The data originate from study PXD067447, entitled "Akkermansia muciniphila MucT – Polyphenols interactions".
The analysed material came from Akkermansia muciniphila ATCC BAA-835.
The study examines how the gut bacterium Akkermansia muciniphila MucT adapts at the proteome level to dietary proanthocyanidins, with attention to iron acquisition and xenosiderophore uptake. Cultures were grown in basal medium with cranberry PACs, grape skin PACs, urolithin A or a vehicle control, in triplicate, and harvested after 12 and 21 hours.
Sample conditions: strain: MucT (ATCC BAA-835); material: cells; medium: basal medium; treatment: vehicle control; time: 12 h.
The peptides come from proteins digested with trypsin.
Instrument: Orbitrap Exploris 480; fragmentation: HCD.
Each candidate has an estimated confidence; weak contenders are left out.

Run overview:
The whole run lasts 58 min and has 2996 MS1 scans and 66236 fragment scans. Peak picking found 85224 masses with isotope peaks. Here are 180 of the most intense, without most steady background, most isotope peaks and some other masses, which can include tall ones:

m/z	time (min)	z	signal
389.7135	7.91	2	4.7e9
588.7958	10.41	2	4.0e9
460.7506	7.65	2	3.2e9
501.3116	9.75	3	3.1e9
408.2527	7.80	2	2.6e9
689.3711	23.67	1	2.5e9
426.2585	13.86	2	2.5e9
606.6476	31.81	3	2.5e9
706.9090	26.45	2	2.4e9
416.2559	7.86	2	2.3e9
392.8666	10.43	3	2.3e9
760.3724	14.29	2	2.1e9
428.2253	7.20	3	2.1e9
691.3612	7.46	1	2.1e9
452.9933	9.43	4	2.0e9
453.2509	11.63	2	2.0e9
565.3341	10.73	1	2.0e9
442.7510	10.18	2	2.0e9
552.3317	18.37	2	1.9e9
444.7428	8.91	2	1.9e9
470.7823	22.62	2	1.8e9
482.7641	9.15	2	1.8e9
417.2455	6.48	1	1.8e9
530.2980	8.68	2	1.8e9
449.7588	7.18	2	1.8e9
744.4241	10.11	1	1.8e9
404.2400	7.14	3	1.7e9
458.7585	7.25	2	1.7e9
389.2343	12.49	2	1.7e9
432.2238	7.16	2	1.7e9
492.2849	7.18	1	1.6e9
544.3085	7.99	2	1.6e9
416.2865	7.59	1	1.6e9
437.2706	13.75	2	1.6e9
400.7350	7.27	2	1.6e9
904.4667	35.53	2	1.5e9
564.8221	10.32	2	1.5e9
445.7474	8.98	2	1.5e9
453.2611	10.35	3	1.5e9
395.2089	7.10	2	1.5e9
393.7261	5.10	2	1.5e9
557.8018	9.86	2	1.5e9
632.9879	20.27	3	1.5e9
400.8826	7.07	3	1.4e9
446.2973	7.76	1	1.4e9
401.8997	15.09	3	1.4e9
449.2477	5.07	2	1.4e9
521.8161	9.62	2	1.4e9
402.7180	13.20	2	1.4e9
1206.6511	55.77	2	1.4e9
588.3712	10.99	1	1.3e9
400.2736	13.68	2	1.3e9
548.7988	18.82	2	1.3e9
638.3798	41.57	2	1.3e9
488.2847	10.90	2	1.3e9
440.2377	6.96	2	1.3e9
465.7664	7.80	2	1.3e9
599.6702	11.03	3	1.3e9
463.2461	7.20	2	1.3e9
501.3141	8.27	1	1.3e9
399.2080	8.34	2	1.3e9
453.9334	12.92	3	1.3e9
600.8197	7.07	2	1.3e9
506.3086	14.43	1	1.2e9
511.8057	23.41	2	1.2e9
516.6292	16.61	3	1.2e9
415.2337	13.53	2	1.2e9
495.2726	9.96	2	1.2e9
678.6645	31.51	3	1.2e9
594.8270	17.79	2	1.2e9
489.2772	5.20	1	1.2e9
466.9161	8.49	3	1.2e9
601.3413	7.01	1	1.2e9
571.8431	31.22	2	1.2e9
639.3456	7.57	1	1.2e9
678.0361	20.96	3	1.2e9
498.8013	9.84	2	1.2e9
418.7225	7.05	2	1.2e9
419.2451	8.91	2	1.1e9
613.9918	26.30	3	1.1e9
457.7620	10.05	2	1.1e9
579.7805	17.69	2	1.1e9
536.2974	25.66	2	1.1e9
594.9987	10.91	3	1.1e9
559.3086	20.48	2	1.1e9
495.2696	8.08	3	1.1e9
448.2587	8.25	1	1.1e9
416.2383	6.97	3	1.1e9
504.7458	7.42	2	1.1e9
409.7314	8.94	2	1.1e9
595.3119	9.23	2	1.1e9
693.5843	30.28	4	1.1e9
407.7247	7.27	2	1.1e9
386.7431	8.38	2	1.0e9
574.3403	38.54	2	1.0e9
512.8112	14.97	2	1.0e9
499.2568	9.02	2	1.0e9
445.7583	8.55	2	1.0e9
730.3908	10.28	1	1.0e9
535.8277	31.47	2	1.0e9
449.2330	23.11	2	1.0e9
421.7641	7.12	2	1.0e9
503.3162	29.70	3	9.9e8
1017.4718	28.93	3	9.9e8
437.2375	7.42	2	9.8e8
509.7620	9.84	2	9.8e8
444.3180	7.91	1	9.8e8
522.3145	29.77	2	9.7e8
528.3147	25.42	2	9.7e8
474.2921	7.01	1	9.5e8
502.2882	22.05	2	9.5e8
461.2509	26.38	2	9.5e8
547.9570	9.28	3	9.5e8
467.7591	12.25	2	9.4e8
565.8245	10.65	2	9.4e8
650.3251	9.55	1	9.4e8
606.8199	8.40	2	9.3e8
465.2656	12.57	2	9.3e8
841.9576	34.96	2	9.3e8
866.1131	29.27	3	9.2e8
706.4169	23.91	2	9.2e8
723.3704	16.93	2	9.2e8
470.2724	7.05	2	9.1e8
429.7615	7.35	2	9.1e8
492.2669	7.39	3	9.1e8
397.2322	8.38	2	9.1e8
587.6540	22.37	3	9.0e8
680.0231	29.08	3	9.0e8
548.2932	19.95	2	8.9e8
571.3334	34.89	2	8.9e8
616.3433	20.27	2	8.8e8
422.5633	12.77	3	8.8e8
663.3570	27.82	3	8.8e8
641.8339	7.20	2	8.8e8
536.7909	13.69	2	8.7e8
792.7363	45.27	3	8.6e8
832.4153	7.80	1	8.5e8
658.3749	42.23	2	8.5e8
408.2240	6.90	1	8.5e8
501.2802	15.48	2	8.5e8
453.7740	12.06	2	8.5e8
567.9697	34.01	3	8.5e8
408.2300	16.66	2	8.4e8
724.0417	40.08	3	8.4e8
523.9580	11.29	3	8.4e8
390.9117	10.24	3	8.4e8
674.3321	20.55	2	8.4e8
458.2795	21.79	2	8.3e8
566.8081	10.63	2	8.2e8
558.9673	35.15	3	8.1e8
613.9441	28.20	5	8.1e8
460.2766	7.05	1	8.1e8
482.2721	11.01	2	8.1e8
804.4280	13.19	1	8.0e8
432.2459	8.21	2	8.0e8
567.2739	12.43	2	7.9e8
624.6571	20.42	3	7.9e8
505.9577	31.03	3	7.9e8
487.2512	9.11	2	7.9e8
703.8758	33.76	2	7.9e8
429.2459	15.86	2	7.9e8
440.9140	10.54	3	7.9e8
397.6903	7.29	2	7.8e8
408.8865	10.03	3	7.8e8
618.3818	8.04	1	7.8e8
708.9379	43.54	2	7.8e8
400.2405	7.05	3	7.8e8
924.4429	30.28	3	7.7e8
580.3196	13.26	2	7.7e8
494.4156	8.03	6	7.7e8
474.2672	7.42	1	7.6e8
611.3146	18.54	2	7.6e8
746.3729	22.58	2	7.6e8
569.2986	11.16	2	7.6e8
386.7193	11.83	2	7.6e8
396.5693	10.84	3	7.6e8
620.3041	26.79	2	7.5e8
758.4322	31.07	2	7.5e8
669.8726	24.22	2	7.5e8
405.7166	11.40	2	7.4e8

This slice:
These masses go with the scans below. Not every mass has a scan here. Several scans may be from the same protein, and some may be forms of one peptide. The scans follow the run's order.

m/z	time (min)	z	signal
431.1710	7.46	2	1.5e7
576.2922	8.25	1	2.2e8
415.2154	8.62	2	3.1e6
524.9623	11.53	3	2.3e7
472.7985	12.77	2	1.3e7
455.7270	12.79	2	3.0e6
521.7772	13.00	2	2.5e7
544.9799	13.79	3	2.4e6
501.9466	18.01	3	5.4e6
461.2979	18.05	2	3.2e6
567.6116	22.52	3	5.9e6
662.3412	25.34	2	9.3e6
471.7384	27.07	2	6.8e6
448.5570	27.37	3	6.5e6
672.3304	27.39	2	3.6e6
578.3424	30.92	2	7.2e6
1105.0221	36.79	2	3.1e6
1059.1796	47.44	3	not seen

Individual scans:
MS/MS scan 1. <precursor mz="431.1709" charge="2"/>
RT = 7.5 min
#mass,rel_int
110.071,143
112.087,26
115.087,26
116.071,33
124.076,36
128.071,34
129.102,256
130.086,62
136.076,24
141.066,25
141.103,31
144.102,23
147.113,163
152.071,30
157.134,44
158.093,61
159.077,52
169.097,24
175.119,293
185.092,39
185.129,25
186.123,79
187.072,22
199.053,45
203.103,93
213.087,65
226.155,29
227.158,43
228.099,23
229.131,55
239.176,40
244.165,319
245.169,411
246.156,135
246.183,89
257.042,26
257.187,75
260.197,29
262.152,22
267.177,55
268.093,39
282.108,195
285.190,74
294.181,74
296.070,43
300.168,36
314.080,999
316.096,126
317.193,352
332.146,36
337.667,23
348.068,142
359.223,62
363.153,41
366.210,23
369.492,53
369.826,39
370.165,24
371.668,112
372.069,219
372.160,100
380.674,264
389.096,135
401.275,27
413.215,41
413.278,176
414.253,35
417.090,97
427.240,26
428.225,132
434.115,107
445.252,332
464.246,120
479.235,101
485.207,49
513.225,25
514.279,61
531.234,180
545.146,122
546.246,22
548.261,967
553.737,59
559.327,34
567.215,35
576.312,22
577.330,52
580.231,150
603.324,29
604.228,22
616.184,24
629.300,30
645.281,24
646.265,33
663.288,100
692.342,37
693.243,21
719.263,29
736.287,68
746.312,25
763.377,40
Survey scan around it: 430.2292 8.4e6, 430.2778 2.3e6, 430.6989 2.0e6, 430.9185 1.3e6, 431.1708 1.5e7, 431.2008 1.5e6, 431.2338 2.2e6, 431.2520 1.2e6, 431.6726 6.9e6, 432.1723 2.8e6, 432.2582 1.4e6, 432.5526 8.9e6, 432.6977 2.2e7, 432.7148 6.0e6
Ranking: not identified

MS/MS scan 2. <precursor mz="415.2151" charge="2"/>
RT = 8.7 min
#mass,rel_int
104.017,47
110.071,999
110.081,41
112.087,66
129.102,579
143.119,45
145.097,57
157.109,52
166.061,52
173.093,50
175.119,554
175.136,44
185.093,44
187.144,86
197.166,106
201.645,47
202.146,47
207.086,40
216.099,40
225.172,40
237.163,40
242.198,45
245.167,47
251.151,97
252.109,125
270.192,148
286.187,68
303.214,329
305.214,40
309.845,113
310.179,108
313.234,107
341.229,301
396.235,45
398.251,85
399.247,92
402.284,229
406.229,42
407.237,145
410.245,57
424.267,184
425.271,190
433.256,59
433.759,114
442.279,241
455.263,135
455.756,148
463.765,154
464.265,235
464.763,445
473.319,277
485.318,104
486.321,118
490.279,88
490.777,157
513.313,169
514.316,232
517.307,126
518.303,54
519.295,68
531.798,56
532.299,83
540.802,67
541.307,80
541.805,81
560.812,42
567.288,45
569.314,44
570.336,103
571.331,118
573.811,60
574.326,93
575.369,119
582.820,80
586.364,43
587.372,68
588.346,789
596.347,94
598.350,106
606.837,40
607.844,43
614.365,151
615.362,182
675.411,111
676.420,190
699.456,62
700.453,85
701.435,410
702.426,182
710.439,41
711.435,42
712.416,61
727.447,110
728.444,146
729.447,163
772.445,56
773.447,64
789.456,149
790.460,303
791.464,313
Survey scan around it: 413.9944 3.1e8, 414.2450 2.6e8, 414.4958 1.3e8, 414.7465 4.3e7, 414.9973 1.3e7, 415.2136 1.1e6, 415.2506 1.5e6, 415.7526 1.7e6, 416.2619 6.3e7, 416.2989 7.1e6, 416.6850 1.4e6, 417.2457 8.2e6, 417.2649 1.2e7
Ranking: unidentified
A peptide near this m/z would explain some peaks: RLATATIHNTTAVKR/4 at m/z 413.99, with y1 (175.119); b2 (270.192); y2 (303.214); b3 (341.229); y3 (402.284); b4 (442.279); y4 (473.319); b5 (513.313); b6 (614.365); y6 (675.411); b7 (727.447); y7 (789.456)

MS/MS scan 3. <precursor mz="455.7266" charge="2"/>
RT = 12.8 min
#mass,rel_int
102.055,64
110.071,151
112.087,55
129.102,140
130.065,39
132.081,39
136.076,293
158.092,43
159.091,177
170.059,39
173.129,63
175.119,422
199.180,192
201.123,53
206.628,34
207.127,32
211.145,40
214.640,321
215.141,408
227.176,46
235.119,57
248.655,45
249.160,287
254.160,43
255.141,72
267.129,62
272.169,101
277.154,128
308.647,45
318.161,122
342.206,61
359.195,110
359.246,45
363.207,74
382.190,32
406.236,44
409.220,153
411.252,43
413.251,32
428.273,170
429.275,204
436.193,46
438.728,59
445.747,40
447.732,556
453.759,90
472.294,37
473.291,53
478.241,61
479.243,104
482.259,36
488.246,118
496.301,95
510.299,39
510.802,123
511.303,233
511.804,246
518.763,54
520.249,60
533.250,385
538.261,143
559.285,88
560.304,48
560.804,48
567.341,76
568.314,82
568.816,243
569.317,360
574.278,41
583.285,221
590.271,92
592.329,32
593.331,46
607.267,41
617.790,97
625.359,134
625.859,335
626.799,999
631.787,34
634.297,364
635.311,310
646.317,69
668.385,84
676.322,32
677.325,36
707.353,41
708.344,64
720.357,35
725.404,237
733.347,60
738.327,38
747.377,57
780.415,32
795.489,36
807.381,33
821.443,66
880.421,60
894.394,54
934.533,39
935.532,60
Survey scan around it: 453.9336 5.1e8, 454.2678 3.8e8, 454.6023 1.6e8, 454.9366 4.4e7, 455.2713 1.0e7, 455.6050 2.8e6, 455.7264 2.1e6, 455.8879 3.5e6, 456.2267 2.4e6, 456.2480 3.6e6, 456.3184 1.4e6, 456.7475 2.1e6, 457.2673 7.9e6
Ranking:
1. YLTPSC[+71.0371]R | likely, 75%
Protein: Uncharacterized protein (Amuc_0758, B2UQ59), if the peptide is right
Assigned peaks: imm(R-NH3) (112.087); imm(Y) (136.076); y1-NH3 (158.092); y1 (175.119); a2 (249.160); y4++ (267.129); b2 (277.154); y5-H2O++ (308.647); y3 (436.193); y4 (533.250); y5 (634.297); y6 (747.377)

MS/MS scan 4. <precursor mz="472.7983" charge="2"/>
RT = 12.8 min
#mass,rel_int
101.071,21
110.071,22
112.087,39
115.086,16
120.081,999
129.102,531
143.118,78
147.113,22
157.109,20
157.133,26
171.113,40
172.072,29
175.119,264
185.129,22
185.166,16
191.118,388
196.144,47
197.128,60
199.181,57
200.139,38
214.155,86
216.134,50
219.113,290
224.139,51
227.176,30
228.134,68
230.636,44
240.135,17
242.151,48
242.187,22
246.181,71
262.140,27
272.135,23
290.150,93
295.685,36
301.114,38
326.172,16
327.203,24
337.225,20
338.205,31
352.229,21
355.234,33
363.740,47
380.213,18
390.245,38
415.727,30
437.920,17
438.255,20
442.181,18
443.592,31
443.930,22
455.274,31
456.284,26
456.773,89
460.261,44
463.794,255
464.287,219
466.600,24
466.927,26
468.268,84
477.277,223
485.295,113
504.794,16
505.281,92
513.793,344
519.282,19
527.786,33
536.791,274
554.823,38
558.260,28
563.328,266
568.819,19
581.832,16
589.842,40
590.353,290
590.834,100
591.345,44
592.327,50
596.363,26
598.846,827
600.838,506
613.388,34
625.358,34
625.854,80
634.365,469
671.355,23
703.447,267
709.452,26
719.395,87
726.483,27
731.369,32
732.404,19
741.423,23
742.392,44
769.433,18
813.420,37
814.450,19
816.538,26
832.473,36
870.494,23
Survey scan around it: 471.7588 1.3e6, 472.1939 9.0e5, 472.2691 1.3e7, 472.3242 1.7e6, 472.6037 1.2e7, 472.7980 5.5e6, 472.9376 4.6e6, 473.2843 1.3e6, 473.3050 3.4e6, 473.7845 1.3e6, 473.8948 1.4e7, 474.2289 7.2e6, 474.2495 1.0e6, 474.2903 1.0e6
Ranking:
1. QLLLSSKR | near certain, 99%
Protein: Uncharacterized protein (Amuc_0758, B2UQ59)
Assigned peaks: a1 (101.071); imm(R-NH3) (112.087); y1-H2O (157.109); y1 (175.119); a2 (214.155); b2-H2O (224.139); b2 (242.151); y5++ (295.685); b3-H2O (337.225); b3-NH3 (338.205); y6++ (352.229); b3 (355.234); y3 (390.245); parent-H2O++ (463.794); parent-NH3++ (464.287); y4 (477.277); b6-NH3 (625.358); y6 (703.447)

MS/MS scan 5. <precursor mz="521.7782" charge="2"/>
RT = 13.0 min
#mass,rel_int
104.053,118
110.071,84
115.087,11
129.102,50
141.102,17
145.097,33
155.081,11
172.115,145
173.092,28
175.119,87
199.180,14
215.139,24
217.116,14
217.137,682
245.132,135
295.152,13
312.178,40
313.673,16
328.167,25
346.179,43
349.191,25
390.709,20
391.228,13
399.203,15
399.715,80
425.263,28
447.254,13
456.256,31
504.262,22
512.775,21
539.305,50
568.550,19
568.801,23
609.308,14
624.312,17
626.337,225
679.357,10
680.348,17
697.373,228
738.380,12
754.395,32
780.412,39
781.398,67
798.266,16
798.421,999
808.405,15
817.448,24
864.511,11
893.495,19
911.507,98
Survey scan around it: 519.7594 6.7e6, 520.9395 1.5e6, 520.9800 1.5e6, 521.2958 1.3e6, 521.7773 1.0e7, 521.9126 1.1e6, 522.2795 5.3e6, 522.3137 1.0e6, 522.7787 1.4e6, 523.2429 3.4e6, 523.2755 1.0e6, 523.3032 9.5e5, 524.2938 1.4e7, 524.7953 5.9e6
Ranking:
1. MITASNLHR | near certain, 99%
Protein: ABC transporter related (Amuc_0403, B2UNC9)
Assigned peaks: imm(M) (104.053); imm(H) (110.071); internal TA-CO (145.097); internal TA-H2O (155.081); internal TA (173.092); y1 (175.119); internal IT (215.139); a2 (217.137); b2 (245.132); y2-NH3 (295.152); y2 (312.178); y5++ (313.673); b3-H2O (328.167); b3 (346.179); y6++ (349.191); y7-H2O++ (390.709); b4-H2O (399.203); y7++ (399.715); y3 (425.263); y8-H2O++ (447.254); y8++ (456.256); parent-H2O++ (512.775); y4 (539.305); y5-NH3 (609.308); y5 (626.337); y6-H2O (679.357); y6-NH3 (680.348); y6 (697.373); y7-H2O (780.412); y7-NH3 (781.398); y7 (798.421); y8-H2O (893.495); y8 (911.507)

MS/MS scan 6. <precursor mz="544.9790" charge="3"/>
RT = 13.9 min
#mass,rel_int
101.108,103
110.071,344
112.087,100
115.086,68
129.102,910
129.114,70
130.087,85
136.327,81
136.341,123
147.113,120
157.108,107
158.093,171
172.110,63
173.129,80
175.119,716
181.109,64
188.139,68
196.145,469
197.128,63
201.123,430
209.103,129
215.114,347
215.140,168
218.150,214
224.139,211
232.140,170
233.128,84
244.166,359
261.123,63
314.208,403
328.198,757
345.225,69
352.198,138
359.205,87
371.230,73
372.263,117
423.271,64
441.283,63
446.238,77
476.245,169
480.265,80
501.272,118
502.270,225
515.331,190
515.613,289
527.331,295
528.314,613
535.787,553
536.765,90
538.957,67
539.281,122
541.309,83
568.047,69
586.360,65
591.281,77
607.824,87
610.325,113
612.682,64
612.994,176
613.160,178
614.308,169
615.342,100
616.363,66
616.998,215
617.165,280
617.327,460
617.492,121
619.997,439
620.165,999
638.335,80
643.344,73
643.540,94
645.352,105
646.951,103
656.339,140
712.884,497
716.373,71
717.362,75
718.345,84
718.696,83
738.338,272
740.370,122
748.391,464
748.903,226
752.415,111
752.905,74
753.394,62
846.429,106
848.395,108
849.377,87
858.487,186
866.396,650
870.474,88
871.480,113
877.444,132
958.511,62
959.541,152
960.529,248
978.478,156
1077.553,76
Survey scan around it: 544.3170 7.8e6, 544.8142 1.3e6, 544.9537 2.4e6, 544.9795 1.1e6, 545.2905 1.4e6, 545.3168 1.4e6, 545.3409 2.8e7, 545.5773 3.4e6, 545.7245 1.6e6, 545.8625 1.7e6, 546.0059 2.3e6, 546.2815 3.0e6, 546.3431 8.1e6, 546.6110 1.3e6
Ranking:
1. KTLVIVTHDEHLAR with an M+1 precursor | likely, 70%
Protein: ABC transporter related (Amuc_0403, B2UNC9), if the peptide is right
Assigned peaks: a1 (101.108); imm(H) (110.071); imm(R-NH3) (112.087); imm(R) (129.114); y1-H2O (157.108); y1-NH3 (158.093); y1 (175.119); y9++ (539.281); y11++ (645.352); y6 (740.370); y13++ (752.415); y7 (877.444); y8 (978.478); y9 (1077.553)

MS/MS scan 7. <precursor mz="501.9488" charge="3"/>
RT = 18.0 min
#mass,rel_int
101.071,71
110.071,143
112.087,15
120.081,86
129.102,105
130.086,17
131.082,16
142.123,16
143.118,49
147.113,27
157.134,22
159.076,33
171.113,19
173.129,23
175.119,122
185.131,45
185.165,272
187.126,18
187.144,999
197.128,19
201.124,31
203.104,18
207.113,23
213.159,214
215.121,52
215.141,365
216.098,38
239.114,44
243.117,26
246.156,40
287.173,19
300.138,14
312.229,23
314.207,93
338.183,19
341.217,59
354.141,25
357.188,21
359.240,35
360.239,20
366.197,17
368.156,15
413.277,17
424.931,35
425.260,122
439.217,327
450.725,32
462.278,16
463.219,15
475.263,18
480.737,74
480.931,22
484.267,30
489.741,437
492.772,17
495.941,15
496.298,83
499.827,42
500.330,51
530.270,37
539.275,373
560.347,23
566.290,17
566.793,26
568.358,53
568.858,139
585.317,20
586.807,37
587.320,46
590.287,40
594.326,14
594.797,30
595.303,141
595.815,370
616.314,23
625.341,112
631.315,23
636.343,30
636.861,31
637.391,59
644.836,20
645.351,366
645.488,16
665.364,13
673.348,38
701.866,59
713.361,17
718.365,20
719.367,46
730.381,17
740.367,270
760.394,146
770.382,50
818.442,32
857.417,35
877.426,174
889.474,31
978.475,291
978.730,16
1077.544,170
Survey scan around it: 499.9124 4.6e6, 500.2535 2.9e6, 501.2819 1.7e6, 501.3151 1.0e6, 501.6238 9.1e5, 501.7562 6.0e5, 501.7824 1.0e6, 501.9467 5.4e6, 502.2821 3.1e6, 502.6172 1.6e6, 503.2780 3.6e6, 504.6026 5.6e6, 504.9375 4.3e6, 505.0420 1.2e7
Ranking:
1. TLVIVTHDEHLAR | near certain, 99%
Protein: ABC transporter related (Amuc_0403, B2UNC9)
Assigned peaks: imm(H) (110.071); imm(R-NH3) (112.087); internal VT-CO (173.129); y1 (175.119); internal LV-CO (185.165); a2 (187.144); b2-H2O (197.128); internal VT (201.124); internal LV (213.159); b2 (215.141); internal TH (239.114); y2 (246.156); internal VIV (312.229); b3 (314.207); internal VTH (338.183); internal THD (354.141); y3 (359.240); internal VIVT (413.277); y7++ (439.217); y8-H2O++ (480.737); y8++ (489.741); parent-H2O+++ (495.941); y4 (496.298); y9-H2O++ (530.270); y9++ (539.275); y10-H2O++ (586.807); y10++ (595.815); y5 (625.341); y11-H2O++ (636.343); y11++ (645.351); b12++ (665.364); y6 (740.367); y7 (877.426); y8 (978.475); y9 (1077.544)

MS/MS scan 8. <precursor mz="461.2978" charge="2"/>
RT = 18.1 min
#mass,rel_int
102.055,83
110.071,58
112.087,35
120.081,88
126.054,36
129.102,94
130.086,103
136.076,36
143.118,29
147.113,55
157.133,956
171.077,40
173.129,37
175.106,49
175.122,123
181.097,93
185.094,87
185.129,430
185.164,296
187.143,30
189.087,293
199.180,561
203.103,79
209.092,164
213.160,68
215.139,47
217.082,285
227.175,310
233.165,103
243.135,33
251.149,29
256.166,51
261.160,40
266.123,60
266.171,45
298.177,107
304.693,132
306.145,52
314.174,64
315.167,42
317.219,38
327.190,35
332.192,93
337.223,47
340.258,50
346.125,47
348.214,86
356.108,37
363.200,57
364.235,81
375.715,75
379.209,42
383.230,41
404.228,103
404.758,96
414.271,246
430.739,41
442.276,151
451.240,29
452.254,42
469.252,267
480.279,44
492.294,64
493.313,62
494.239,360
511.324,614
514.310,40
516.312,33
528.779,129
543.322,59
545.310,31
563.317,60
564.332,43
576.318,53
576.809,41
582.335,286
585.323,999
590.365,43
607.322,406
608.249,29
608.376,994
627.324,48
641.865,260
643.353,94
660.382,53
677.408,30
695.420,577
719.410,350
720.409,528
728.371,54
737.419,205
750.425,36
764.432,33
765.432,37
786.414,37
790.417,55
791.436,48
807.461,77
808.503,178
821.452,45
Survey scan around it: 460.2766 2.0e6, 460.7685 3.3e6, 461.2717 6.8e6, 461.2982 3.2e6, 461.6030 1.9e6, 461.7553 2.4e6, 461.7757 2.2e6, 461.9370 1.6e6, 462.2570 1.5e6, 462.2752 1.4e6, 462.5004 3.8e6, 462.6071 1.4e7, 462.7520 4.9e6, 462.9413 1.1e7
Ranking:
1. LLLLHQGK | near certain, 99%
Protein: Two component transcriptional regulator, winged helix family (Amuc_0828, B2UQC6)
Assigned peaks: imm(H) (110.071); y1-H2O (129.102); y1-NH3 (130.086); y1 (147.113); a2 (199.180); b2 (227.175); y3-NH3 (315.167); y3 (332.192); b3 (340.258); y6++ (348.214); y7++ (404.758); y4-H2O (451.240); y4 (469.252); y5 (582.335); y6 (695.420); y7 (808.503)
Probably co-isolated: AIEPPPGIK/2 at m/z 461.27, with b2 (185.129); y3 (317.219); y4 (414.271); y5 (511.324); y6 (608.376); y7 (737.419)

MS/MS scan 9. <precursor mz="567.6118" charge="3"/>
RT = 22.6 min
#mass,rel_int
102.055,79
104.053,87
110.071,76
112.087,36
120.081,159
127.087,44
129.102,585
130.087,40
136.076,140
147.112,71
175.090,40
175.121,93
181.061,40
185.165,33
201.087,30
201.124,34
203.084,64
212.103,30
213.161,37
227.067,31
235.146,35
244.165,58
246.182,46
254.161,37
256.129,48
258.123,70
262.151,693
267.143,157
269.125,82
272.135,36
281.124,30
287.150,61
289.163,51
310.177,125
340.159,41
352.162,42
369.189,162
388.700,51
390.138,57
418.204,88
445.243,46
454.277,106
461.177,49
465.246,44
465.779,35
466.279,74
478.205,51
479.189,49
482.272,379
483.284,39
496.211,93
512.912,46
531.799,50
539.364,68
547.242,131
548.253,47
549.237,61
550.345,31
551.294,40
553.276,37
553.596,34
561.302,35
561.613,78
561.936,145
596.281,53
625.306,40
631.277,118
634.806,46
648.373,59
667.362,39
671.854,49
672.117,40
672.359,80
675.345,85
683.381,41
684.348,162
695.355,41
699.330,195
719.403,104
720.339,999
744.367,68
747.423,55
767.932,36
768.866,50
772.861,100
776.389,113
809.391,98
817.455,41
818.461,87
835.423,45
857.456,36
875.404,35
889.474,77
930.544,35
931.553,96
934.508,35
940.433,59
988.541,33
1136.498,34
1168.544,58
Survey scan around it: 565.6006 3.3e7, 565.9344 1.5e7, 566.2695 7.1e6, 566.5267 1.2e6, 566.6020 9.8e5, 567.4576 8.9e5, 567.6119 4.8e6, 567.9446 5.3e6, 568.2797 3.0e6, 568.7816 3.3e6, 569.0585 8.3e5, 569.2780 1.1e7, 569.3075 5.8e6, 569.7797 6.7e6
Ranking:
1. FREYVNMLDRDSR | near certain, 99%
Protein: Uncharacterized protein (Amuc_0758, B2UQ59)
Assigned peaks: imm(E) (102.055); imm(M) (104.053); imm(R-NH3) (112.087); imm(F) (120.081); imm(Y) (136.076); y1 (175.121); y2 (262.151); y4++ (267.143); b2-NH3 (287.150); y9++ (553.276); parent-H2O+++ (561.613); parent-NH3+++ (561.936); b4 (596.281); y5-NH3 (631.277); y10++ (634.806); b5 (695.355); y11++ (699.330); b11++ (720.339); y6-NH3 (744.367); y12-NH3++ (768.866); b6 (809.391); y7-NH3 (875.404); b7 (940.433); b9 (1168.544)

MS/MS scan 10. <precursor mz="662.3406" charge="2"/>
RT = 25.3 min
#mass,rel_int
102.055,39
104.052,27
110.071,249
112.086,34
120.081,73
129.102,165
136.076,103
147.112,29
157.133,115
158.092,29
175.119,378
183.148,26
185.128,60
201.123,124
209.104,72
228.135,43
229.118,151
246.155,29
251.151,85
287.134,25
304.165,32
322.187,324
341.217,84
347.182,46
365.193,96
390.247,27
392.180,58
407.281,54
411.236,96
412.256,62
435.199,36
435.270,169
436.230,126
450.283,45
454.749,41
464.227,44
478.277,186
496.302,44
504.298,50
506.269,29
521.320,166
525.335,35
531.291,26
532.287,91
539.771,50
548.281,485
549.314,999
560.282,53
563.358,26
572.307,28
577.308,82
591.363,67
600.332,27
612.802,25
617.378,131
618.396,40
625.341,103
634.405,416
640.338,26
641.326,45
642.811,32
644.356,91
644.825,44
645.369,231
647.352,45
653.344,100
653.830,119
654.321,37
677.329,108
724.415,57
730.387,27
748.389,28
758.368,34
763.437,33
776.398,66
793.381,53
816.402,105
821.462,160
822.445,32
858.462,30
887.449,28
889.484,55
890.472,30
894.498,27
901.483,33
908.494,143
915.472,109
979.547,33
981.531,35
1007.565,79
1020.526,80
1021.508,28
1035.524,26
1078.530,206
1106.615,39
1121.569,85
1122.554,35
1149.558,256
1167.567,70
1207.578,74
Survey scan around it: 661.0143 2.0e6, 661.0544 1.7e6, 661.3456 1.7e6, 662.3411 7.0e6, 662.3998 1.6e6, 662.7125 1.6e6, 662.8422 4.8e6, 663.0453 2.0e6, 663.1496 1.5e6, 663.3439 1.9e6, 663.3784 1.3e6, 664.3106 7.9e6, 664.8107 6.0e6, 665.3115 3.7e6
Ranking:
1. VEYVRELMER | near certain, 99%
Protein: ABC transporter related (Amuc_0403, B2UNC9)
Assigned peaks: imm(E) (102.055); imm(M) (104.052); imm(R-NH3) (112.086); imm(Y) (136.076); y1-NH3 (158.092); y1 (175.119); a2 (201.123); b2 (229.118); y2-NH3 (287.134); y2 (304.165); b3 (392.180); y3 (435.199); b7-H2O++ (436.230); y8-NH3++ (539.771); y4 (548.281); y9++ (612.802); b5 (647.352); parent-H2O++ (653.344); parent-NH3++ (653.830); y5 (677.329); b6 (776.398); y6-NH3 (816.402); b7 (889.484); y7-NH3 (915.472); b8 (1020.526); y8-NH3 (1078.530); a9 (1121.569); b9 (1149.558); y9-NH3 (1207.578)

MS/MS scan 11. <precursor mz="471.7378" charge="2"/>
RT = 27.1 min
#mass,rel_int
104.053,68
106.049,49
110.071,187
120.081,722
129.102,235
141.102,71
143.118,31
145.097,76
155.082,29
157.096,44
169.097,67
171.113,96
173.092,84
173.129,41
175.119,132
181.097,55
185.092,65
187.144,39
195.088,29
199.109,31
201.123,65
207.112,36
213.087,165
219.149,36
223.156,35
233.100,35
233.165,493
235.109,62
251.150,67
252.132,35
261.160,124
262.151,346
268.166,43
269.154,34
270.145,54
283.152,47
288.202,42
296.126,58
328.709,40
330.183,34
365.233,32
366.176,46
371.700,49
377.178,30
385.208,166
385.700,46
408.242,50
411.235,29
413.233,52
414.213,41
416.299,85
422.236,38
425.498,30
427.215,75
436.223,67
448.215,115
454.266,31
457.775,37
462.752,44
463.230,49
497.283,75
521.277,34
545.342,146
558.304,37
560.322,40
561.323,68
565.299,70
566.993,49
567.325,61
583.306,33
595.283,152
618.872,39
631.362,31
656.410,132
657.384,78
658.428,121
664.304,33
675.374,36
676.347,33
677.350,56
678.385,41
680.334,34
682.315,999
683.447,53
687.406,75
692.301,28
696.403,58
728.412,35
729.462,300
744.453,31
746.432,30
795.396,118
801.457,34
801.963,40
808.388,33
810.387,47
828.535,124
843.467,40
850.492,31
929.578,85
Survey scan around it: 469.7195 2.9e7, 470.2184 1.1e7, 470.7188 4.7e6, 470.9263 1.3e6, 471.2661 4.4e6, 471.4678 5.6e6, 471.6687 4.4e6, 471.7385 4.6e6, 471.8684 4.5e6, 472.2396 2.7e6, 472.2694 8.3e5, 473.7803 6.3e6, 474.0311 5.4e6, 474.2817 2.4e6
Ranking:
1. FLSFADSR | near certain, 99%
Protein: Uncharacterized protein (Amuc_0758, B2UQ59)
Assigned peaks: imm(F) (120.081); y1 (175.119); a2 (233.165); b2 (261.160); y2 (262.151); b3-H2O (330.183); y3 (377.178); y4 (448.215); y5 (595.283); y6-H2O (664.304); y6 (682.315); y7 (795.396)
Probably co-isolated: LGVDPTAPDIHLGHTVAIEKLR/5 at m/z 471.27, with b2 (171.113); y2 (288.202); b4 (385.208); y3 (416.299); y4 (545.342); b6 (583.306); y5 (658.428); y6 (729.462); y7 (828.535); y8 (929.578)

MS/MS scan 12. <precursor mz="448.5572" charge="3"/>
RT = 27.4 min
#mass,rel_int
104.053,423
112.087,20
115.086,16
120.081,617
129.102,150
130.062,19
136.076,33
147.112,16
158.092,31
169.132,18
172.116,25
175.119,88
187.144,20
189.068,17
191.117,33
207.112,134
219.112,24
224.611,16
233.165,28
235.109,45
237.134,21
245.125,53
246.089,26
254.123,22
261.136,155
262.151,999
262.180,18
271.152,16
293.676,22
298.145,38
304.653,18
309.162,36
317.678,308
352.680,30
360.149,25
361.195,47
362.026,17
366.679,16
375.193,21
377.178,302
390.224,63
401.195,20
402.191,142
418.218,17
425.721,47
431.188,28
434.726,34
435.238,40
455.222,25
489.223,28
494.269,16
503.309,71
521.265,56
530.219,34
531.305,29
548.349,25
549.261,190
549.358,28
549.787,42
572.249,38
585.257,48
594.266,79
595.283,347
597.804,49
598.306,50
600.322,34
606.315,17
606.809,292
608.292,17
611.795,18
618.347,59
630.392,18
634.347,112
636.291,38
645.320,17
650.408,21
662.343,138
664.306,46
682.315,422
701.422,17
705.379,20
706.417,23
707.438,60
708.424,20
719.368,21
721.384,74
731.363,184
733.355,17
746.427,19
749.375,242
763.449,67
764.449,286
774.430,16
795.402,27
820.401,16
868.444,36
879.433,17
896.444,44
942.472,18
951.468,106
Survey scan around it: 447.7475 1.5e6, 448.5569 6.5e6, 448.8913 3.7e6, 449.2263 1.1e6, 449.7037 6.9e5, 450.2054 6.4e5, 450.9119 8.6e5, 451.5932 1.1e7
Compared with scan 11, the neutral mass is about 401.19 Da heavier. The peaks in common include scan 11's y1, y2, y3, y5, y6 and y7. Shifted by that mass: scan 11's b2 to 662.343 (b5 here).
Ranking:
1. MNRFLSFADSR | near certain, 99%
Protein: Uncharacterized protein (Amuc_0758, B2UQ59)
Assigned peaks: imm(M) (104.053); imm(R-NH3) (112.087); imm(F) (120.081); y1-NH3 (158.092); y1 (175.119); internal FA-CO (191.117); internal SF-CO (207.112); internal FA (219.112); y4++ (224.611); internal SF (235.109); y2-NH3 (245.125); b2 (246.089); y2 (262.151); internal NR (271.152); y5++ (298.145); y3-NH3 (360.149); b6-NH3++ (366.679); b6++ (375.193); y3 (377.178); b3 (402.191); internal NRF (418.218); y4-NH3 (431.188); a4 (521.265); internal NRFL (531.305); b4 (549.261); y9++ (549.787); y5 (595.283); y10-H2O++ (597.804); y10-H2O++ isotope (598.306); y10++ (606.809); a5 (634.347); b5-NH3 (645.320); b5 (662.343); y6-H2O (664.306); y6 (682.315); a6 (721.384); b6-H2O (731.363); b6 (749.375); y7 (795.402); a7 (868.444); b7 (896.444); y8 (942.472)

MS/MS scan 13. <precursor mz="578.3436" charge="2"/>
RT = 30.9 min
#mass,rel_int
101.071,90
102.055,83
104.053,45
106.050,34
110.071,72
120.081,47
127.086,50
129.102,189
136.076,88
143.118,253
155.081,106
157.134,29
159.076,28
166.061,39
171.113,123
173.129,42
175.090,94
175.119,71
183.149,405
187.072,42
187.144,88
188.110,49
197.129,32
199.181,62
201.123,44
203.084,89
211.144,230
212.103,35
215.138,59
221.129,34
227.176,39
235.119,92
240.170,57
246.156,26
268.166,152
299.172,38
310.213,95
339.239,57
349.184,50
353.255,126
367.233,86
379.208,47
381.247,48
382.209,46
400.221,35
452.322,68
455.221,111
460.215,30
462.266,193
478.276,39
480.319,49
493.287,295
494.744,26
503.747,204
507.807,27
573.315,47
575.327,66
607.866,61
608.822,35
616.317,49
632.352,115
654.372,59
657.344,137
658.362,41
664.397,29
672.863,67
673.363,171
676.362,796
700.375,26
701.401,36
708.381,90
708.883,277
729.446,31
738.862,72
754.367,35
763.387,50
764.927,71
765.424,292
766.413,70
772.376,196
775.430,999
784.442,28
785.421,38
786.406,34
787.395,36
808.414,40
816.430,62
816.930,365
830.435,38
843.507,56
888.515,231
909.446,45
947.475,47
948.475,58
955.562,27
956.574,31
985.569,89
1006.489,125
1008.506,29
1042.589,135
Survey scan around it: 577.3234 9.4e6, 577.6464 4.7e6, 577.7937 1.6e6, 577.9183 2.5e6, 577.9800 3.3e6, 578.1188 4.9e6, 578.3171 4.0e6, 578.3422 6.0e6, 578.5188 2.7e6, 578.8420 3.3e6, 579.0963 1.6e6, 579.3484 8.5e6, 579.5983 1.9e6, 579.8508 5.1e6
Ranking:
1. LGPIVVDLSSR | near certain, 99%
Protein: Two component transcriptional regulator, winged helix family (Amuc_0828, B2UQC6)
Assigned peaks: a2 (143.118); b2 (171.113); y1 (175.119); a3 (240.170); b3 (268.166); internal PIV (310.213); y3 (349.184); a4 (353.255); internal GPIV (367.233); b4 (381.247); a5 (452.322); y4 (462.266); b5 (480.319); y9++ (493.287); y6 (676.362); y7 (775.430); y8 (888.515); y9 (985.569); y10 (1042.589)

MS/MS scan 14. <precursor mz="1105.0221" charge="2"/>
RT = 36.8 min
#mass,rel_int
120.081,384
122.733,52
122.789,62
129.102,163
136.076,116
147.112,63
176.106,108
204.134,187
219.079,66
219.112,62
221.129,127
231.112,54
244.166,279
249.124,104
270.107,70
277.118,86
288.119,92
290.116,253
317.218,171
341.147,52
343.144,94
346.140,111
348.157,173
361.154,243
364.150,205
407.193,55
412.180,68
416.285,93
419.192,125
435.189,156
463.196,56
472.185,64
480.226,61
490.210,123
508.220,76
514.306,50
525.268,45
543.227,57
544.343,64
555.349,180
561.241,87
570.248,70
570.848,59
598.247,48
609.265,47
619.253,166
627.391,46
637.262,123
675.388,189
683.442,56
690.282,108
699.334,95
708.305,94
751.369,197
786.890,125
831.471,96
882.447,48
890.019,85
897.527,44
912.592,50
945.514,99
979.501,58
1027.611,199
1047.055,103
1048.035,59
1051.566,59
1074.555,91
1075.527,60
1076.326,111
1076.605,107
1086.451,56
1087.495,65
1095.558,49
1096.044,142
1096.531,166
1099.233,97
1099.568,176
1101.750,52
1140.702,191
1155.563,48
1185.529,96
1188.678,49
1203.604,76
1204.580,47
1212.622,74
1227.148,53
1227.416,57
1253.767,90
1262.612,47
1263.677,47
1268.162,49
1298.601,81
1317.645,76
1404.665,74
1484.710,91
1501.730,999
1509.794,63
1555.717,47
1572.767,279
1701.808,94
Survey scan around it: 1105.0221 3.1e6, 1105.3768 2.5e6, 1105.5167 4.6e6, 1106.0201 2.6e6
Ranking:
1. SMAAFEAPSNEENGVMQVLGK | near certain, 99%
Protein: Cof-like hydrolase (Amuc_1549, B2ULI3)
Assigned peaks: imm(F) (120.081); y1-H2O (129.102); y1 (147.112); y2 (204.134); b2 (219.079); internal AF (219.112); internal FE-CO (249.124); internal FE (277.118); b3 (290.116); y3 (317.218); b4-H2O (343.144); internal AFE (348.157); b4 (361.154); y4 (416.285); internal AAFE (419.192); a5 (480.226); b5-H2O (490.210); b5 (508.220); y5 (544.343); a6 (609.265); b6-H2O (619.253); b6 (637.262); y6 (675.388); b7-H2O (690.282); b7 (708.305); y14++ (751.369); y15++ (786.890); y8 (831.471); y9 (945.514); y10 (1074.555); y11 (1203.604); y12 (1317.645); y13 (1404.665); y14-NH3 (1484.710); y14 (1501.730); y15 (1572.767); y16 (1701.808)

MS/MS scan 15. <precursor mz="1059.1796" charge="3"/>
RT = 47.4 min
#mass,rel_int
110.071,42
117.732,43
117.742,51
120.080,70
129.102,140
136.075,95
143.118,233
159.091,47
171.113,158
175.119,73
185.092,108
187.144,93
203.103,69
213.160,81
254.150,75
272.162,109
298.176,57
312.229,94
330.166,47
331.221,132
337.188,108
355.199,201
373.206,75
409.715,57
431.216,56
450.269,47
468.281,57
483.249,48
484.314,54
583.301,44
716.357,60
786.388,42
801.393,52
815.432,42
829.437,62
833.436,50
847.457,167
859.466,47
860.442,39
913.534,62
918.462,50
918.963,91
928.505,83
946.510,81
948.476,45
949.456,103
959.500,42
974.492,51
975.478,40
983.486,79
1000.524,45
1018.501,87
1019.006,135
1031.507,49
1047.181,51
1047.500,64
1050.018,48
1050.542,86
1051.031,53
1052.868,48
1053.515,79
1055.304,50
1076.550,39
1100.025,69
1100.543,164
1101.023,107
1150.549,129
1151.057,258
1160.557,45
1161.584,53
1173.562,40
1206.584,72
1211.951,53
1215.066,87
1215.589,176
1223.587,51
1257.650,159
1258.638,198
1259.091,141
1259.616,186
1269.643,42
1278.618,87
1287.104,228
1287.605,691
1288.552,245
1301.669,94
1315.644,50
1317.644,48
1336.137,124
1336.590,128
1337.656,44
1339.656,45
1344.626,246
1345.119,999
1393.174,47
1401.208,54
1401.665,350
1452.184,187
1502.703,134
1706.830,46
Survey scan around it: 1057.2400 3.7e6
Ranking:
1. GITTLDGSETYAEN[+0.9840]WEQLSLFPFQDRR with an M+1 precursor | toss-up, 60%
2. GITTLDGSETYAENWEQ[+0.9840]LSLFPFQDRR with an M+1 precursor | long shot, 25%
Protein: Uncharacterized protein (Amuc_0758, B2UQ59)
Assigned peaks (first sequence): imm(F) (120.080); imm(Y) (136.075); a2 (143.118); imm(W) (159.091); b2 (171.113); y1 (175.119); internal TT-H2O (185.092); internal TT (203.103); b3-H2O (254.150); b3 (272.162); internal TLD (330.166); y2 (331.221); b4-H2O (355.199); b4 (373.206); y6++ (409.715); internal TTLD (431.216); b5-H2O (468.281); y7++ (483.249); y9++ (583.301); y6-NH3 (801.393); y14++ (918.963); y7-NH3 (948.476); b10 (975.478); y15++ (983.486); y16++ (1019.006); y17++ (1100.543); y18++ (1151.057); y19-H2O++ (1206.584); y19++ (1215.589); y20++ (1259.091); y21-H2O++ (1278.618); y21++ (1287.605); y22-NH3++ (1336.590); y22++ (1345.119); y23++ (1401.665); y24++ (1452.184); y25++ (1502.703)

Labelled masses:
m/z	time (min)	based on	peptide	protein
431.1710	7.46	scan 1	unlabelled	-
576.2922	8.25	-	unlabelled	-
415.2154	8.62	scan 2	unlabelled	-
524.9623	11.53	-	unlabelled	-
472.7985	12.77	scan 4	QLLLSSKR	Uncharacterized protein (B2UQ59)
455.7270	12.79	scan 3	YLTPSC[+71.0371]R (uncertain)	Uncharacterized protein (B2UQ59), if the peptide is right
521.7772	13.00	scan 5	MITASNLHR	ABC transporter related (B2UNC9)
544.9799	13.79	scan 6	KTLVIVTHDEHLAR with an M+1 precursor (uncertain)	ABC transporter related (B2UNC9), if the peptide is right
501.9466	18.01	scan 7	TLVIVTHDEHLAR	ABC transporter related (B2UNC9)
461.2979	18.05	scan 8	LLLLHQGK	Two component transcriptional regulator, winged helix family (B2UQC6)
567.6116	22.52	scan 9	FREYVNMLDRDSR	Uncharacterized protein (B2UQ59)
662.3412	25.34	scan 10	VEYVRELMER	ABC transporter related (B2UNC9)
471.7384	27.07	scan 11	FLSFADSR	Uncharacterized protein (B2UQ59)
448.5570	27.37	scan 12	MNRFLSFADSR	Uncharacterized protein (B2UQ59)
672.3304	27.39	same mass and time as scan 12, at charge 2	MNRFLSFADSR	Uncharacterized protein (B2UQ59)
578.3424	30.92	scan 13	LGPIVVDLSSR	Two component transcriptional regulator, winged helix family (B2UQC6)
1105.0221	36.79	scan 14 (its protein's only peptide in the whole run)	SMAAFEAPSNEENGVMQVLGK	Cof-like hydrolase (B2ULI3) (rests on one peptide)
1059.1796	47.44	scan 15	GITTLDGSETYAEN[+0.9840]WEQLSLFPFQDRR with an M+1 precursor (uncertain)	Uncharacterized protein (B2UQ59)

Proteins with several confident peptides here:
- Scans 4, 9, 11, 12 and 15: 5 peptides of Uncharacterized protein (Amuc_0758, B2UQ59). These scans cover residues 1-11, 99-111, 211-237 and 255-262 of its 268 residues. Scan 3 may belong here too.
- Scans 5, 7 and 10: 3 peptides of ABC transporter related (Amuc_0403, B2UNC9). These scans cover residues 1-9, 116-125 and 191-203 of its 217 residues. Scan 6 may belong here too.
- Scans 8 and 13: 2 peptides of Two component transcriptional regulator, winged helix family (Amuc_0828, B2UQC6). These scans cover residues 134-144 and 165-172 of its 232 residues.